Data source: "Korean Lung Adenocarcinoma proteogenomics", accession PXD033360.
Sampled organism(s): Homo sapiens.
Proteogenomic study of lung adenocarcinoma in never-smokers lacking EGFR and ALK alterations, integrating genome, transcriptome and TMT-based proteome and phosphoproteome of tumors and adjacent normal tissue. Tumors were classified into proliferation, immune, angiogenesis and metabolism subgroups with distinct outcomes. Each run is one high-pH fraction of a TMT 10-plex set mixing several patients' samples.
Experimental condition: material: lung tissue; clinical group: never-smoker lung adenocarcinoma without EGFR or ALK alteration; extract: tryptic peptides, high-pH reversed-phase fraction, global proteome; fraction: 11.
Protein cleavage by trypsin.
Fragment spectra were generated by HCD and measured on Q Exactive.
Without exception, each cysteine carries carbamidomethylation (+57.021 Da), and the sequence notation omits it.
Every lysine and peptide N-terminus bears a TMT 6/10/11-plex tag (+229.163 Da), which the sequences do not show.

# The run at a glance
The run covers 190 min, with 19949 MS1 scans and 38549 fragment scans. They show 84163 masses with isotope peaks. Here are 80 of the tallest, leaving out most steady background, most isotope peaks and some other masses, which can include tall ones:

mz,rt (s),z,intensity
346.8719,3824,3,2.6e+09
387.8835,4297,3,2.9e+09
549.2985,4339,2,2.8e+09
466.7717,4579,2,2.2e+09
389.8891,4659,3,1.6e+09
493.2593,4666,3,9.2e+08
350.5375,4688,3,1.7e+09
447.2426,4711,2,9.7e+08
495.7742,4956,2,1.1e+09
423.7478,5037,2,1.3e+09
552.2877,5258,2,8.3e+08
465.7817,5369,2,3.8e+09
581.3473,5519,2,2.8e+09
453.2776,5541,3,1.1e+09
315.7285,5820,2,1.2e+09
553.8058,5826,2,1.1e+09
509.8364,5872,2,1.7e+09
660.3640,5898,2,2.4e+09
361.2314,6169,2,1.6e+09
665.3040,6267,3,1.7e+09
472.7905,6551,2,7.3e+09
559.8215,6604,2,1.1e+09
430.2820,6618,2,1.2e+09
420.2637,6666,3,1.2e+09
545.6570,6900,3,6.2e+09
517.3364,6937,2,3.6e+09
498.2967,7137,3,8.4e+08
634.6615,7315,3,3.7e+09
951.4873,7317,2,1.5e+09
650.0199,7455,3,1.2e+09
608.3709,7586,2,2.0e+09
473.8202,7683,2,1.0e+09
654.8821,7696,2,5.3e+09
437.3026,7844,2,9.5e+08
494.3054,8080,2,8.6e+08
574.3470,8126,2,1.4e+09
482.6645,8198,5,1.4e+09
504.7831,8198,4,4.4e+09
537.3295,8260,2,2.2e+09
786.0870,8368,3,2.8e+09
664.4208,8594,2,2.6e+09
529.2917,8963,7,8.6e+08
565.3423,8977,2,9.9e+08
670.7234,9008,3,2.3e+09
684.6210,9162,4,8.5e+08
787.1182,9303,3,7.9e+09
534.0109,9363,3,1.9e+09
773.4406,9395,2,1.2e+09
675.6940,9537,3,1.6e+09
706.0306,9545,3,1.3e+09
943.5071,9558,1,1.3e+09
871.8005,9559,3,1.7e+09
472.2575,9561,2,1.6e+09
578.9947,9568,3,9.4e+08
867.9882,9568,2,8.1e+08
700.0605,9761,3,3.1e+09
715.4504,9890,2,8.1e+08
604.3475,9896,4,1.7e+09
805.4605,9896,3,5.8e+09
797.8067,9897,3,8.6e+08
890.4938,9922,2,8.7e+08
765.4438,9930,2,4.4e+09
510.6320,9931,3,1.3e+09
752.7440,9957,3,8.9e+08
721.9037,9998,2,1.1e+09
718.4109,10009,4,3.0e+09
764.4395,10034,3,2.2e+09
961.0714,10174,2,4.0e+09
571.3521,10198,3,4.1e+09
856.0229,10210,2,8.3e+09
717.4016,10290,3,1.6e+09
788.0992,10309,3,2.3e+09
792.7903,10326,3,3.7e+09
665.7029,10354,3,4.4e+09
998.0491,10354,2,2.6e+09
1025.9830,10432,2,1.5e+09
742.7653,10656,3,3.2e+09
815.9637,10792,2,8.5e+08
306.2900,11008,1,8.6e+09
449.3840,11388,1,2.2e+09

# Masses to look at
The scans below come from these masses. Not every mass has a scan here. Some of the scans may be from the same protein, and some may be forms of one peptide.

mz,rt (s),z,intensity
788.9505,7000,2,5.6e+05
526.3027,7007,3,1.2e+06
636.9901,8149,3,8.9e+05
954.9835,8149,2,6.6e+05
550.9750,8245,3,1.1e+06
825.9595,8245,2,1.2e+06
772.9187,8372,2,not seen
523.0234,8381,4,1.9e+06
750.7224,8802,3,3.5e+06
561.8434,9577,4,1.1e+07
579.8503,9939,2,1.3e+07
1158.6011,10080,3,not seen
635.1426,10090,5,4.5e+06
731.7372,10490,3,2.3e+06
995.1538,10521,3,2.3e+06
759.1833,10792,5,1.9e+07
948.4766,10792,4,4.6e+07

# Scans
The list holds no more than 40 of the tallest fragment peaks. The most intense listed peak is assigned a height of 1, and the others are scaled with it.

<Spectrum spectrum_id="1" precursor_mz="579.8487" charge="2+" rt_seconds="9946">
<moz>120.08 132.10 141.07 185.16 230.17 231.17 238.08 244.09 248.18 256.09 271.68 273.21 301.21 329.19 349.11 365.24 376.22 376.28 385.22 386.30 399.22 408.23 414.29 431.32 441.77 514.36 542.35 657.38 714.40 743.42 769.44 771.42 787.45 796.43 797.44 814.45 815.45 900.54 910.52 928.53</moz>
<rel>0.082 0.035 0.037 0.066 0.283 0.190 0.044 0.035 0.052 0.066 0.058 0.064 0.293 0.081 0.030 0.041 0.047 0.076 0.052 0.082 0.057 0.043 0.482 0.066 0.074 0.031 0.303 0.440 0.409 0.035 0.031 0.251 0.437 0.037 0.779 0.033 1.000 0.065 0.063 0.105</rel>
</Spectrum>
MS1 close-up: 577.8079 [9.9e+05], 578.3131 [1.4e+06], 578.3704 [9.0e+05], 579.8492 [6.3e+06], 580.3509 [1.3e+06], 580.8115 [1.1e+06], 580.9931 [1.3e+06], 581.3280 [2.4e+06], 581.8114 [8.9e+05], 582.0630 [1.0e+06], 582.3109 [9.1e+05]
Matched peaks: y1 +L (132.10), y2 +V (231.17), b1 +A (301.21), b2 +I (414.29), b3 +Q (542.35), b4 +D (657.38), b5 +G (714.40), b6 +T (815.45), b7 +I (928.53), b6-H2O (797.44), b7-H2O (910.52), a1 (273.21), a2 (386.30), a3 (514.36), a6 (787.45), a7 (900.54), int QD (244.09), tag ion (230.17)
Top hit: AIQDGTIVL
Estimated confidence: secure, 99%
From: Protein FAM3C (FAM3C, Q92520)

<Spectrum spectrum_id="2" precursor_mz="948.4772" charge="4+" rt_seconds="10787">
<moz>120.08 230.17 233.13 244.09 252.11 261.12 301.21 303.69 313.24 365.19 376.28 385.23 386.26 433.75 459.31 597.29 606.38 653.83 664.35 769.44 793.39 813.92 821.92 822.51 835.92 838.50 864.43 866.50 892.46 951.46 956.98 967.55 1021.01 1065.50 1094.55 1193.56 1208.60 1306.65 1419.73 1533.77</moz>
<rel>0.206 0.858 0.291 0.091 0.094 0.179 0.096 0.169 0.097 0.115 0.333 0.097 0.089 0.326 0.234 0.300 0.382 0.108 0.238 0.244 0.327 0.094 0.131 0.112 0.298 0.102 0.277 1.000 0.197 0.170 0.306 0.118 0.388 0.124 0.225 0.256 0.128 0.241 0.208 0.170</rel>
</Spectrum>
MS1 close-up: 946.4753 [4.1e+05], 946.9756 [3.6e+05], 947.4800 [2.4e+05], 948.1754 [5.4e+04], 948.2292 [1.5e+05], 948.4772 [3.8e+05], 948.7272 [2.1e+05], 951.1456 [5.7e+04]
Matched peaks: y1 +K (376.28), b1 +A (301.21), b4 +SFE (664.35), b5 +E (793.39), b6 +A (864.43), b7 +S (951.46), b8 +N (1065.50), b9 +Q (1193.56), b10 +L (1306.65), b11 +I (1419.73), b12 +N (1533.77), b13(2+) +H (835.92), b14(2+) +I (892.46), b15(2+) +E (956.98), b16(2+) +Q (1021.01), b17(2+) +F (1094.55), b19(2+) +LD (1208.60), y2-CH4SO (459.31), y3-CH4SO (606.38), y4-CH4SO (769.44), y5-CH4SO (866.50), y6-CH4SO (967.55), int PY-CO (233.13), int NE (244.09), int NH (252.11), int PY (261.12), int INH (365.19), imm. F (120.08), tag ion (230.17)
Top hit: ASFEEASNQLINHIEQFLDTNETPYFM(+15.99)K
Estimated confidence: probable, 90%
From: X-ray repair cross-complementing protein 5 (XRCC5, P13010)

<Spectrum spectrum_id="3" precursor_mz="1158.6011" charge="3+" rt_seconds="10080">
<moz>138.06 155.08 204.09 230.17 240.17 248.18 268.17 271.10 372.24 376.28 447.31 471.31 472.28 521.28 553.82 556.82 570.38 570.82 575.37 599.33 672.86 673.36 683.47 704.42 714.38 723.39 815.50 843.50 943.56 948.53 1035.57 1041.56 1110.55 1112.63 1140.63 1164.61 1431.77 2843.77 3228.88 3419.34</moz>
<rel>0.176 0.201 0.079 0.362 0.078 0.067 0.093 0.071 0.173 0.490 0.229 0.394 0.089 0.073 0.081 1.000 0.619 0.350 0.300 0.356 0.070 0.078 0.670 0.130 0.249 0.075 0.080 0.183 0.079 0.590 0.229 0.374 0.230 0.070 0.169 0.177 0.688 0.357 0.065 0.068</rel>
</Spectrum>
Matched peaks: y1 +K (376.28), y2 +A (447.31), y3 +Q (575.37), y4 +E (704.42), y6 +PF (948.53), y7 +S (1035.57), y8 +E (1164.61), y11 +PGI (1431.77), b2 +AA (372.24), b3 +V (471.31), b4 +V (570.38), b5 +L (683.47), b6 +C (843.50), b8-CH4SO (1041.56), b9-CH4SO (1140.63), a6 (815.50), int PG (155.08), int IPG (268.17), tag ion (230.17)
Top hit: AAVVLCM(+15.99)DVGFTMSNSIPGIESPFEQAK picked at isotope +1
Estimated confidence: favoured, 65%
Next best: AAVVLCMDVGFTM(+15.99)SNSIPGIESPFEQAK picked at isotope +1 (outside chance, 15%)
Localization is not certain.
From: X-ray repair cross-complementing protein 5 (XRCC5, P13010)

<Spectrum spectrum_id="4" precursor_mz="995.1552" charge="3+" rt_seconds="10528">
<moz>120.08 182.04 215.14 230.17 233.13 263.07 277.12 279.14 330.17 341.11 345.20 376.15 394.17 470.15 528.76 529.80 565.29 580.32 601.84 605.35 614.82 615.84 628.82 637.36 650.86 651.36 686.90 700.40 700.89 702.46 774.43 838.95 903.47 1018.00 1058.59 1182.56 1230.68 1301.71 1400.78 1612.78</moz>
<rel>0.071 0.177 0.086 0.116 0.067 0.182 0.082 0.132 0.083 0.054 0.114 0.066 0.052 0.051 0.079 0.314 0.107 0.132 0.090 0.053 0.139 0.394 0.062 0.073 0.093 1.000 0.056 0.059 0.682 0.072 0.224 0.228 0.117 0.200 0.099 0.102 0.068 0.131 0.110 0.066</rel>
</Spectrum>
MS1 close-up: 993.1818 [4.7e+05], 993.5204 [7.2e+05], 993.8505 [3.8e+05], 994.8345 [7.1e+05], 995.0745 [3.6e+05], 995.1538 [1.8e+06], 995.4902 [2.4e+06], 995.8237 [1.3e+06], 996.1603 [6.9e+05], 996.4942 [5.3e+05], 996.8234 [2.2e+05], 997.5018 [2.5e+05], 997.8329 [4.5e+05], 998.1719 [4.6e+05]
Matched peaks: y2 +M(+15.99)I (279.14), y3 +D (394.17), b1 +D (345.20), b2 +K (702.46), b6 (1058.59), b6(2+) (529.80), b7(2+) +T (580.32), b8 +A (1230.68), b8(2+) (615.84), b9 +A (1301.71), b9(2+) (651.36), b10 +V (1400.78), b10(2+) (700.89), b11(2+) +F (774.43), b12(2+) +E (838.95), b13(2+) +E (903.47), b16(2+) +GGD (1018.00), b19(2+) +VDD (1182.56), y2-CH4SO (215.14), y3-CH4SO (330.17), y3-H2O (376.15), int DM(+15.99) (263.07), int FE (277.12), imm. F (120.08), tag ion (230.17)
Top hit: DKPSGDTAAVFEEGGDVDDLLDM(+15.99)I
Estimated confidence: secure, 99%
From: X-ray repair cross-complementing protein 5 (XRCC5, P13010)

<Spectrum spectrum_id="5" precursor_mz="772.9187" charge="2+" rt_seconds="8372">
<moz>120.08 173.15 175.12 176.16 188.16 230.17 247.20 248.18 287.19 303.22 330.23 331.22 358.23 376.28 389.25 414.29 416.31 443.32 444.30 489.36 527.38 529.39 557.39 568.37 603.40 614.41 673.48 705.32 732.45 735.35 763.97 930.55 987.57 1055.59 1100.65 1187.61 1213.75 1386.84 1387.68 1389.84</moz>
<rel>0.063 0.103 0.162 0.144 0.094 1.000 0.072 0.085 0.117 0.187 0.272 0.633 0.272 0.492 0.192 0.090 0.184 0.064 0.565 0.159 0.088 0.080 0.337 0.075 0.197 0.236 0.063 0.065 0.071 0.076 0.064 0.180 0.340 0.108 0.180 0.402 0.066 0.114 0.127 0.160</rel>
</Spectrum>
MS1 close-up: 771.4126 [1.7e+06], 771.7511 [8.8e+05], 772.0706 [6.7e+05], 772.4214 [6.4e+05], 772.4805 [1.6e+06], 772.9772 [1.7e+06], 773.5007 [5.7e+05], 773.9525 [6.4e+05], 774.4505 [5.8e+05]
Matched peaks: y1 +R (175.12), y3 +TL (389.25), y6 +ACD (735.35), y10 (1187.61), b1 +Q (358.23), b3 +PL (568.37), a1 (330.23), tag ion (230.17)
Top hit: QPLLEACDTLR
Estimated confidence: secure, 99%
From: Probable cysteine--tRNA ligase, mitochondrial (CARS2, Q9HA77)

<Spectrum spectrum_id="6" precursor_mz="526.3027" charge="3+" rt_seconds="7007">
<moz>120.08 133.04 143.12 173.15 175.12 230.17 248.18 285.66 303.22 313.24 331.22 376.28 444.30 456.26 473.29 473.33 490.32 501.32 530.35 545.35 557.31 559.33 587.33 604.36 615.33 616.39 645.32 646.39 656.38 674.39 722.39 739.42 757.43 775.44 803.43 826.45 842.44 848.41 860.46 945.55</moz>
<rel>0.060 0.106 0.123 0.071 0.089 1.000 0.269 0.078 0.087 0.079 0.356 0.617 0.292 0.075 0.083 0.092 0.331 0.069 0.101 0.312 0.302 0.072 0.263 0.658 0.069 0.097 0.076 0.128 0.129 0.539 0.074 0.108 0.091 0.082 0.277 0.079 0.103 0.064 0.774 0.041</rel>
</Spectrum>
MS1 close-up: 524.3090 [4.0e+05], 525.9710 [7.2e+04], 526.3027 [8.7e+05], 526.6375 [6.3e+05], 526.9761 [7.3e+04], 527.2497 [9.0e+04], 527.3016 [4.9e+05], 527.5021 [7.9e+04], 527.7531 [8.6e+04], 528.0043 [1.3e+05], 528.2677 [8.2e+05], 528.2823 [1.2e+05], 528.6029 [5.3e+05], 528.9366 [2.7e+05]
Matched peaks: y1 +K (376.28), y2 +N (490.32), y3 +N (604.36), b1 +T (331.22), b2 +L (444.30), b3 +T (545.35), b4 +E (674.39), b5 +E (803.43), b6 +G (860.46), y2-NH3 (473.29), y3-NH3 (587.33), y5-NH3 (757.43), y9-NH3(2+) (615.33), b4-H2O (656.38), b6-H2O (842.44), a1 (303.22), a4 (646.39), a5 (775.44), tag ion (230.17)
Top hit: TLTEEGINNK
Estimated confidence: secure, 99%
From: Cingulin-like protein 1 (CGNL1, Q0VF96)

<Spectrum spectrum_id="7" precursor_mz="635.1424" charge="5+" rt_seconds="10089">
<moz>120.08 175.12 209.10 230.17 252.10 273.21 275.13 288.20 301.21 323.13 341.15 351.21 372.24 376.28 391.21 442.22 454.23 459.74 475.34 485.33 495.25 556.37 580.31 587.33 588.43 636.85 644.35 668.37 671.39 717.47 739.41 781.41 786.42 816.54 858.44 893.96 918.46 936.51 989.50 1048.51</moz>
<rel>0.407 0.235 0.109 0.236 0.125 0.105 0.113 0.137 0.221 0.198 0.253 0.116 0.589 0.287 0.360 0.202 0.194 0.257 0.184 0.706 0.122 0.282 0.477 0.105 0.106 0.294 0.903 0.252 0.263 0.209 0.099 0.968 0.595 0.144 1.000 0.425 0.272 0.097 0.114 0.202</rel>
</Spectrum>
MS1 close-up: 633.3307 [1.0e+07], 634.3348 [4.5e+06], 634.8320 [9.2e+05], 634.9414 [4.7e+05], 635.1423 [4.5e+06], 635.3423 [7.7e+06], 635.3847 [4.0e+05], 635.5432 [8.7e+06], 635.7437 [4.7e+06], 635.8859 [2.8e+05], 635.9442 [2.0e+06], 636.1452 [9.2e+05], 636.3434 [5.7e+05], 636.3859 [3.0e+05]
Matched peaks: y1 +R (175.12), y2 +L (288.20), y5 +NGQ (587.33), y6 +G (644.35), y7 +H (781.41), y7(2+) (391.21), y8 +H (918.46), y8(2+) (459.74), y9 +A (989.50), y9(2+) (495.25), y11(2+) +GL (580.31), y12(2+) +L (636.85), b1 +A (301.21), b2 +A (372.24), b3 +L (485.33), b4 +A (556.37), b5 +D (671.39), b6 +D (786.42), b8 +FD (1048.51), b14(2+) (858.44), b15(2+) +A (893.96), a1 (273.21), int AH (209.10), int HH (275.13), imm. F (120.08), tag ion (230.17)
Top hit: AALADDFDTPRVVDAILGLAHHGNGQLR
Estimated confidence: secure, 99%
From: Probable cysteine--tRNA ligase, mitochondrial (CARS2, Q9HA77)

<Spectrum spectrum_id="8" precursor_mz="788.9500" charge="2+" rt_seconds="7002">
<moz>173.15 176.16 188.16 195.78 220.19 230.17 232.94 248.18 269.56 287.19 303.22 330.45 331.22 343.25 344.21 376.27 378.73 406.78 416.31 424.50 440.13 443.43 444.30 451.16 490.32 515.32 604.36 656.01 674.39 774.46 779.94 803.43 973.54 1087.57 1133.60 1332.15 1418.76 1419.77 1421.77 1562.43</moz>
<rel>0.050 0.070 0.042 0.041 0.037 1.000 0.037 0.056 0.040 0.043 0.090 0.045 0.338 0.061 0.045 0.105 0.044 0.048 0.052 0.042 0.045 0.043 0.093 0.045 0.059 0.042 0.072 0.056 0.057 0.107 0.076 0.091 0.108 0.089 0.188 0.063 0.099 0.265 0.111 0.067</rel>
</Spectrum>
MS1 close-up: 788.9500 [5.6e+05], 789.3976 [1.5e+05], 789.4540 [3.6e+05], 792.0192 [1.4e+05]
Same neutral mass as scan 6, at another charge and at about the same time. Recurring here: scan 6's b1, b2, b4, b5, y1, y2 and y3.
Matched peaks: y1 +K (376.27), y2 +N (490.32), y3 +N (604.36), y5 +GI (774.46), y8 +TEE (1133.60), b1 +T (331.22), b2 +L (444.30), b4 +TE (674.39), b5 +E (803.43), b7 +GI (973.54), b8 +N (1087.57), a1 (303.22), a2 (416.31), parent-H2O(2+) (779.94), tag ion (230.17)
Top hit: TLTEEGINNK
Estimated confidence: secure, 99%
From: Cingulin-like protein 1 (CGNL1, Q0VF96)

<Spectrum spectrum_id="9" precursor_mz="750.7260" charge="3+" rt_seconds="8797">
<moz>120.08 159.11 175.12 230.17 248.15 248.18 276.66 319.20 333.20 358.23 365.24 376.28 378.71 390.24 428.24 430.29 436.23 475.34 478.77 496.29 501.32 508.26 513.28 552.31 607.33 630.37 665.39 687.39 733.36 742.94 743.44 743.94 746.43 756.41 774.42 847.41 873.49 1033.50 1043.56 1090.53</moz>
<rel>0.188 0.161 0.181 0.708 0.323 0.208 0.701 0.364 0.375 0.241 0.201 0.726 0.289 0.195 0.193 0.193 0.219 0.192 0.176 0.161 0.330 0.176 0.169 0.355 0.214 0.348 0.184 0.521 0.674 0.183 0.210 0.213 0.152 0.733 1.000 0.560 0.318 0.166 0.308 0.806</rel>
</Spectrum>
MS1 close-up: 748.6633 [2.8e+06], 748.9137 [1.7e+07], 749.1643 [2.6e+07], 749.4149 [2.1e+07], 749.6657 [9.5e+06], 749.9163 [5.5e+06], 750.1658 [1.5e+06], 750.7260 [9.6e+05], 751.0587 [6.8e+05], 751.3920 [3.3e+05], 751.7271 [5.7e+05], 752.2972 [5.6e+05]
Matched peaks: y1 +R (175.12), y3 +NF (436.23), y6 +PAE (733.36), y7 +N (847.41), y9 +SV (1033.50), y10 +G (1090.53), b2 +SL (430.29), b3 +A (501.32), b4 +E (630.37), b5 +G (687.39), b6 +S (774.42), b7 +V (873.49), b6-H2O (756.41), b9-H2O (1043.56), a6 (746.43), imm. F (120.08), tag ion (230.17)
Top hit: SLAEGSVTSVGSVNPAENFR
Estimated confidence: secure, 99%
From: X-ray repair cross-complementing protein 5 (XRCC5, P13010)

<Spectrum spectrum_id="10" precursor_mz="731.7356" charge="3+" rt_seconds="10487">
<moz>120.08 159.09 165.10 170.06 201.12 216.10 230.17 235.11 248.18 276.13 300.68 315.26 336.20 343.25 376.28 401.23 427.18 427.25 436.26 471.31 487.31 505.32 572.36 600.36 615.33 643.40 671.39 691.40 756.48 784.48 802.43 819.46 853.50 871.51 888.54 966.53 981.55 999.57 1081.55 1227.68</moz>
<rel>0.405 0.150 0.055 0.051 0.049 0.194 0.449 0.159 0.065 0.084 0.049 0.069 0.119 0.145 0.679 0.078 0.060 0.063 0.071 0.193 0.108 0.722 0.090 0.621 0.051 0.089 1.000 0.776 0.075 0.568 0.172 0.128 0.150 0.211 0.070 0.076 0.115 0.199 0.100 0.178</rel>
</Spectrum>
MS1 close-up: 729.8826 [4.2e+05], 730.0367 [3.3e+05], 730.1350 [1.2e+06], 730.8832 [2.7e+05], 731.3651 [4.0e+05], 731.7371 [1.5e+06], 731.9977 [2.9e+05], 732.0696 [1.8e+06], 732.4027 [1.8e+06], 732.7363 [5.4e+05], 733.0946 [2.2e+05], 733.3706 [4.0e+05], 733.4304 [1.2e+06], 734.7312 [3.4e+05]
Matched peaks: y1 +K (376.28), y2 +E (505.32), y3 +W (691.40), y4 +Q (819.46), y5 +F (966.53), y6 +D (1081.55), b1 +L (343.25), b2 +Q (471.31), b3 +E (600.36), b4 +A (671.39), b5 +L (784.48), b6 +S (871.51), b7 +Q (999.57), b9 +LD (1227.68), y2-H2O (487.31), y4-NH3 (802.43), y4-H2O(2+) (401.23), b6-H2O (853.50), b7-H2O (981.55), a1 (315.26), a3 (572.36), a4 (643.40), a5 (756.48), int LS (201.12), int SQ (216.10), int FQ (276.13), imm. F (120.08), imm. W (159.09), tag ion (230.17)
Top hit: LQEALSQLDFQWEK
Estimated confidence: secure, 99%
From: Dystrophin (DMD, P11532)

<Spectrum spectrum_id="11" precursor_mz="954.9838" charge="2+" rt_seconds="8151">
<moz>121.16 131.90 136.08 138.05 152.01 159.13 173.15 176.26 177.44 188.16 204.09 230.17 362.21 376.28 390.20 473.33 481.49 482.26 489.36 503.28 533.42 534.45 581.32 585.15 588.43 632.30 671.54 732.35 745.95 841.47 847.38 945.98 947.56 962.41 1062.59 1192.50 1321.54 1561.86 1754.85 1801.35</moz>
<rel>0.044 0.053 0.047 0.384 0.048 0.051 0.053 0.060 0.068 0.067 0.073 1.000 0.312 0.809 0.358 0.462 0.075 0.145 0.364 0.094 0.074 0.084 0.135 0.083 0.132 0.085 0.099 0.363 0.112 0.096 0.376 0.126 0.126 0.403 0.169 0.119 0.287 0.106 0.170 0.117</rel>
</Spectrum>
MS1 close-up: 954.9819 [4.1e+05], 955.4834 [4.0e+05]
Matched peaks: y1 +K (376.28), y2 +L (489.36), y3 +V (588.43), y6 +ETE (947.56), y7 +D (1062.59), b1 +C (390.20), b2 +L (503.28), b4 +ND (732.35), b5 +D (847.38), b6 +D (962.41), b8 +ET (1192.50), b9 +E (1321.54), a1 (362.21), parent-H2O(2+) (945.98), tag ion (230.17)
Top hit: CLNDDDETEVLK
Estimated confidence: secure, 99%
From: X-ray repair cross-complementing protein 5 (XRCC5, P13010)

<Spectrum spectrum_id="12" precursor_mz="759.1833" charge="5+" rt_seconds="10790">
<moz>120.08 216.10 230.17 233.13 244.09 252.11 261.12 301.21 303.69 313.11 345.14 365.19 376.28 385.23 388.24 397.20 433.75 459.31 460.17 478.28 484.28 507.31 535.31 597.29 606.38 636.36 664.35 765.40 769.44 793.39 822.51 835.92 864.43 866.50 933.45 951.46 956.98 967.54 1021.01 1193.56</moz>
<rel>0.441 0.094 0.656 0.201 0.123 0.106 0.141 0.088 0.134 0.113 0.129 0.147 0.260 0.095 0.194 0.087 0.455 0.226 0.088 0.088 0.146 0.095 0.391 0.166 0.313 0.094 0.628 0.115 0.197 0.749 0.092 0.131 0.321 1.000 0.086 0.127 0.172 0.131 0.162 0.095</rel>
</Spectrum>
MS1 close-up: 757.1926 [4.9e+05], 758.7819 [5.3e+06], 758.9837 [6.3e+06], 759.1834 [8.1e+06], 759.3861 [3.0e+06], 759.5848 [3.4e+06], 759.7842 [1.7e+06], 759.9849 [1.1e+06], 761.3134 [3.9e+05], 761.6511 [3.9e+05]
Matched peaks: y1 +K (376.28), b1 +A (301.21), b2 +S (388.24), b3 +F (535.31), b4 +E (664.35), b5 +E (793.39), b6 +A (864.43), b7 +S (951.46), b9 +NQ (1193.56), b13(2+) (835.92), b15(2+) +IE (956.98), b16(2+) +Q (1021.01), y2-CH4SO (459.31), y3-CH4SO (606.38), y4-CH4SO (769.44), y5-CH4SO (866.50), y6-CH4SO (967.54), b7-H2O (933.45), a3 (507.31), a4 (636.36), a5 (765.40), int TN (216.10), int PY-CO (233.13), int NE (244.09), int NH (252.11), int PY (261.12), int TNE (345.14), int INH (365.19), int DTNE (460.17), int LINH (478.28), imm. F (120.08), tag ion (230.17)
Top hit: ASFEEASNQLINHIEQFLDTNETPYFM(+15.99)K picked at isotope +1
Estimated confidence: uncertain, 60%
Next best: ASFEEASNQLINHIEQFLDTNETP(+15.99)YFMK picked at isotope +1 (outside chance, 30%)
Localization is not certain.
From: X-ray repair cross-complementing protein 5 (XRCC5, P13010)

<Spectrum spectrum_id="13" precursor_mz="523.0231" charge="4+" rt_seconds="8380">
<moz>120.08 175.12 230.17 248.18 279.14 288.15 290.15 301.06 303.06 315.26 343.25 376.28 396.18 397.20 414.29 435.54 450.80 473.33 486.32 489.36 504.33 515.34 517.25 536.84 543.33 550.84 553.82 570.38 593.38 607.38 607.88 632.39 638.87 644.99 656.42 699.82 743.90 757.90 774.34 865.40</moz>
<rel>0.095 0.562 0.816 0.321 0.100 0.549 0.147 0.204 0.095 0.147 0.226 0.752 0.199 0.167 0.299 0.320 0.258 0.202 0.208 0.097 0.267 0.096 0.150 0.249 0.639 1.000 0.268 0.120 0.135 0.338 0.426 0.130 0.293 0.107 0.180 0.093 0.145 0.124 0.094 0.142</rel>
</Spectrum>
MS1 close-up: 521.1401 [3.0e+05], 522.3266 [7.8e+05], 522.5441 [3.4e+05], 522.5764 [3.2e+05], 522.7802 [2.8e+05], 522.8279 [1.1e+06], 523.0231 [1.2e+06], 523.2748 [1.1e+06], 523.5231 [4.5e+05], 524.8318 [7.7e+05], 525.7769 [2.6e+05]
Matched peaks: y1 +R (175.12), y2 +D (290.15), y4(2+) +ER (288.15), y6(2+) +SE (396.18), y8(2+) +LE (517.25), y9(3+) +R (397.20), y10(3+) +D (435.54), b1 +I (343.25), b2 +A (414.29), b3 +E (543.33), b4 +L (656.42), b11(2+) (757.90), y4-H2O(2+) (279.14), y6-NH3 (774.34), y14-NH3(2+) (865.40), a1 (315.26), a3 (515.34), tag ion (230.17)
Top hit: IAELEDRLESEERDR
Estimated confidence: secure, 99%
From: Cingulin-like protein 1 (CGNL1, Q0VF96)

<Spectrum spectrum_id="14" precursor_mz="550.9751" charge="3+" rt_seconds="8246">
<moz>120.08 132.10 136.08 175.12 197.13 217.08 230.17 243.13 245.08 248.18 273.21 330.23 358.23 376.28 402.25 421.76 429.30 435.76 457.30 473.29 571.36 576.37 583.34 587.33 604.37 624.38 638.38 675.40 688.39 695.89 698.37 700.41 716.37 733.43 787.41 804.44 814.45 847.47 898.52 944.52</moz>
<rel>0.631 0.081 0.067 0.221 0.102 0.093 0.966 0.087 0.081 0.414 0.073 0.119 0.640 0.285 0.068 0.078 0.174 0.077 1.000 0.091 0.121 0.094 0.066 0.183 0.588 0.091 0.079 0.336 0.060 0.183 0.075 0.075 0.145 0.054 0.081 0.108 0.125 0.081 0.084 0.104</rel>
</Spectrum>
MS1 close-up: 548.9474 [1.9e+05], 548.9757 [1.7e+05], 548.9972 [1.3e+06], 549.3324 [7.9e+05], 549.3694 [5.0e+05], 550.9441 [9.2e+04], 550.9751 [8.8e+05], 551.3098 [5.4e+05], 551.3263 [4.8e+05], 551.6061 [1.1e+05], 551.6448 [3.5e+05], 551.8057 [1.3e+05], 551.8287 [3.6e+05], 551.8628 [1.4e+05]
Matched peaks: y1 +I (132.10), y4 +KDE (733.43), y5 +N (847.47), b1 +Q (358.23), b2 +V (457.30), b3 +F (604.37), b4 +A (675.40), b5 +E (804.44), b7(2+) +NK (638.38), b8(2+) +D (695.89), y2-H2O (243.13), b3-NH3 (587.33), b5-NH3 (787.41), a1 (330.23), a2 (429.30), a3 (576.37), int DE-CO (217.08), int DE (245.08), int KD (473.29), int ENKD (716.37), imm. F (120.08), tag ion (230.17)
Top hit: QVFAENKDEI
Estimated confidence: secure, 99%
From: X-ray repair cross-complementing protein 5 (XRCC5, P13010)

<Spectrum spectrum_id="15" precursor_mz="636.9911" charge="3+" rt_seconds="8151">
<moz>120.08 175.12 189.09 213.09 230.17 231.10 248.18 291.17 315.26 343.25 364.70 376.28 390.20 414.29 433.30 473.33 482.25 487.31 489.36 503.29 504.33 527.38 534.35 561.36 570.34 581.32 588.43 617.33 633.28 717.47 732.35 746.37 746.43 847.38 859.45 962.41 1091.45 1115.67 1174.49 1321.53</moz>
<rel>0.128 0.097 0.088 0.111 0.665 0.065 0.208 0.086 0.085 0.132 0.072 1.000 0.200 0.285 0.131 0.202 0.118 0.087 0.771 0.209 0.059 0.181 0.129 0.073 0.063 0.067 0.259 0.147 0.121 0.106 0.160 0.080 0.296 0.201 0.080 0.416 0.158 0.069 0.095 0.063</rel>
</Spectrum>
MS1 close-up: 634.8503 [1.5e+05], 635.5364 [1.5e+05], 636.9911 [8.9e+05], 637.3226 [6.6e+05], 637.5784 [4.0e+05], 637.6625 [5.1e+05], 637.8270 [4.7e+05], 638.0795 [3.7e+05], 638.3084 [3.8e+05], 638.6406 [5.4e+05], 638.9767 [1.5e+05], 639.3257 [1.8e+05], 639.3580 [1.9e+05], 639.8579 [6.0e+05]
The same neutral mass as scan 11, at another charge and at about the same time. The peaks in common include that scan's b2, b4, b5, b6, b9, y1, y2 and y3.
Matched peaks: y1 +K (376.28), y2 +L (489.36), y3 +V (588.43), y4 +E (717.47), b1 +C (390.20), b2 +L (503.29), b3 +N (617.33), b4 +D (732.35), b5 +D (847.38), b6 +D (962.41), b7 +E (1091.45), b9 +TE (1321.53), b8-H2O (1174.49), int ET-H2O (213.09), int ET (231.10), tag ion (230.17)
Top hit: CLNDDDETEVLK
Estimated confidence: secure, 99%
From: X-ray repair cross-complementing protein 5 (XRCC5, P13010)

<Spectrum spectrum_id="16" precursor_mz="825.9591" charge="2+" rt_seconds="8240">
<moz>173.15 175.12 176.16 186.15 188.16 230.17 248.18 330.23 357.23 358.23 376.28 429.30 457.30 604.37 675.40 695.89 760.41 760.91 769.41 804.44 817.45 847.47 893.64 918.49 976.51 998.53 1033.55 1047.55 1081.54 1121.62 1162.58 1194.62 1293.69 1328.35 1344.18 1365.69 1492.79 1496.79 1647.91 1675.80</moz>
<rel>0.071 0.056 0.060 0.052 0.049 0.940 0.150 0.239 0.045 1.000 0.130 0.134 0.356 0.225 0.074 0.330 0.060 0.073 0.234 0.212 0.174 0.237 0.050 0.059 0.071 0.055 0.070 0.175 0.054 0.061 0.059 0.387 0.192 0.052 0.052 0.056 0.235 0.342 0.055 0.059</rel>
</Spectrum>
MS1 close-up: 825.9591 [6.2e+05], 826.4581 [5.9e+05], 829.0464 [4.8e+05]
Same neutral mass as scan 14, at another charge and at about the same time. Recurring here: scan 14's b1, b2, b3, b4, b5, b8(2+) and y5.
Matched peaks: y5 (847.47), y6 +E (976.51), y7 +A (1047.55), y8 +F (1194.62), y9 +V (1293.69), b1 +Q (358.23), b2 +V (457.30), b3 +F (604.37), b4 +A (675.40), b5 +E (804.44), b6 +N (918.49), b8(2+) +KD (695.89), b9(2+) +E (760.41), a1 (330.23), a2 (429.30), parent-NH3(2+) (817.45), tag ion (230.17), b9(2+)+i (760.91)
Top hit: QVFAENKDEI
Estimated confidence: secure, 99%
From: X-ray repair cross-complementing protein 5 (XRCC5, P13010)

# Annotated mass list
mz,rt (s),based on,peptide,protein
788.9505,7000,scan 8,TLTEEGINNK,CGNL1
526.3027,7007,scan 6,TLTEEGINNK,CGNL1
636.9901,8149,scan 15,CLNDDDETEVLK,XRCC5
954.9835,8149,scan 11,CLNDDDETEVLK,XRCC5
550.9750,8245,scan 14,QVFAENKDEI,XRCC5
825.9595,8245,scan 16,QVFAENKDEI,XRCC5
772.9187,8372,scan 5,QPLLEACDTLR,CARS2
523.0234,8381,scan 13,IAELEDRLESEERDR,CGNL1
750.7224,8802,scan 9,SLAEGSVTSVGSVNPAENFR,XRCC5
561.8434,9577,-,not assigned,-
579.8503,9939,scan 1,AIQDGTIVL,FAM3C
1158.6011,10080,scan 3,AAVVLCM(+15.99)DVGFTMSNSIPGIESPFEQAK picked at isotope +1 (site uncertain),XRCC5
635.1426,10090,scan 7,AALADDFDTPRVVDAILGLAHHGNGQLR,CARS2
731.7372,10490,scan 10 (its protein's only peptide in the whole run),LQEALSQLDFQWEK,DMD (rests on one peptide)
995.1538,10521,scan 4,DKPSGDTAAVFEEGGDVDDLLDM(+15.99)I,XRCC5
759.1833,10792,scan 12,ASFEEASNQLINHIEQFLDTNETPYFM(+15.99)K picked at isotope +1 (site uncertain),XRCC5
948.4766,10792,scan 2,ASFEEASNQLINHIEQFLDTNETPYFM(+15.99)K,XRCC5

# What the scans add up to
- Scans 2, 3, 4, 9, 11, 12, 14, 15 and 16: 6 peptides of X-ray repair cross-complementing protein 5 (XRCC5, P13010). These scans cover residues 8-35, 45-54, 296-307, 580-599, 607-634 and 709-732 of its 732 residues.
- Scans 5 and 7: 2 peptides of Probable cysteine--tRNA ligase, mitochondrial (CARS2, Q9HA77). These scans cover residues 408-435 and 520-530 of its 564 residues.
- Scans 6, 8 and 13: 2 peptides of Cingulin-like protein 1 (CGNL1, Q0VF96). These scans cover residues 177-186 and 1155-1169 of its 1302 residues.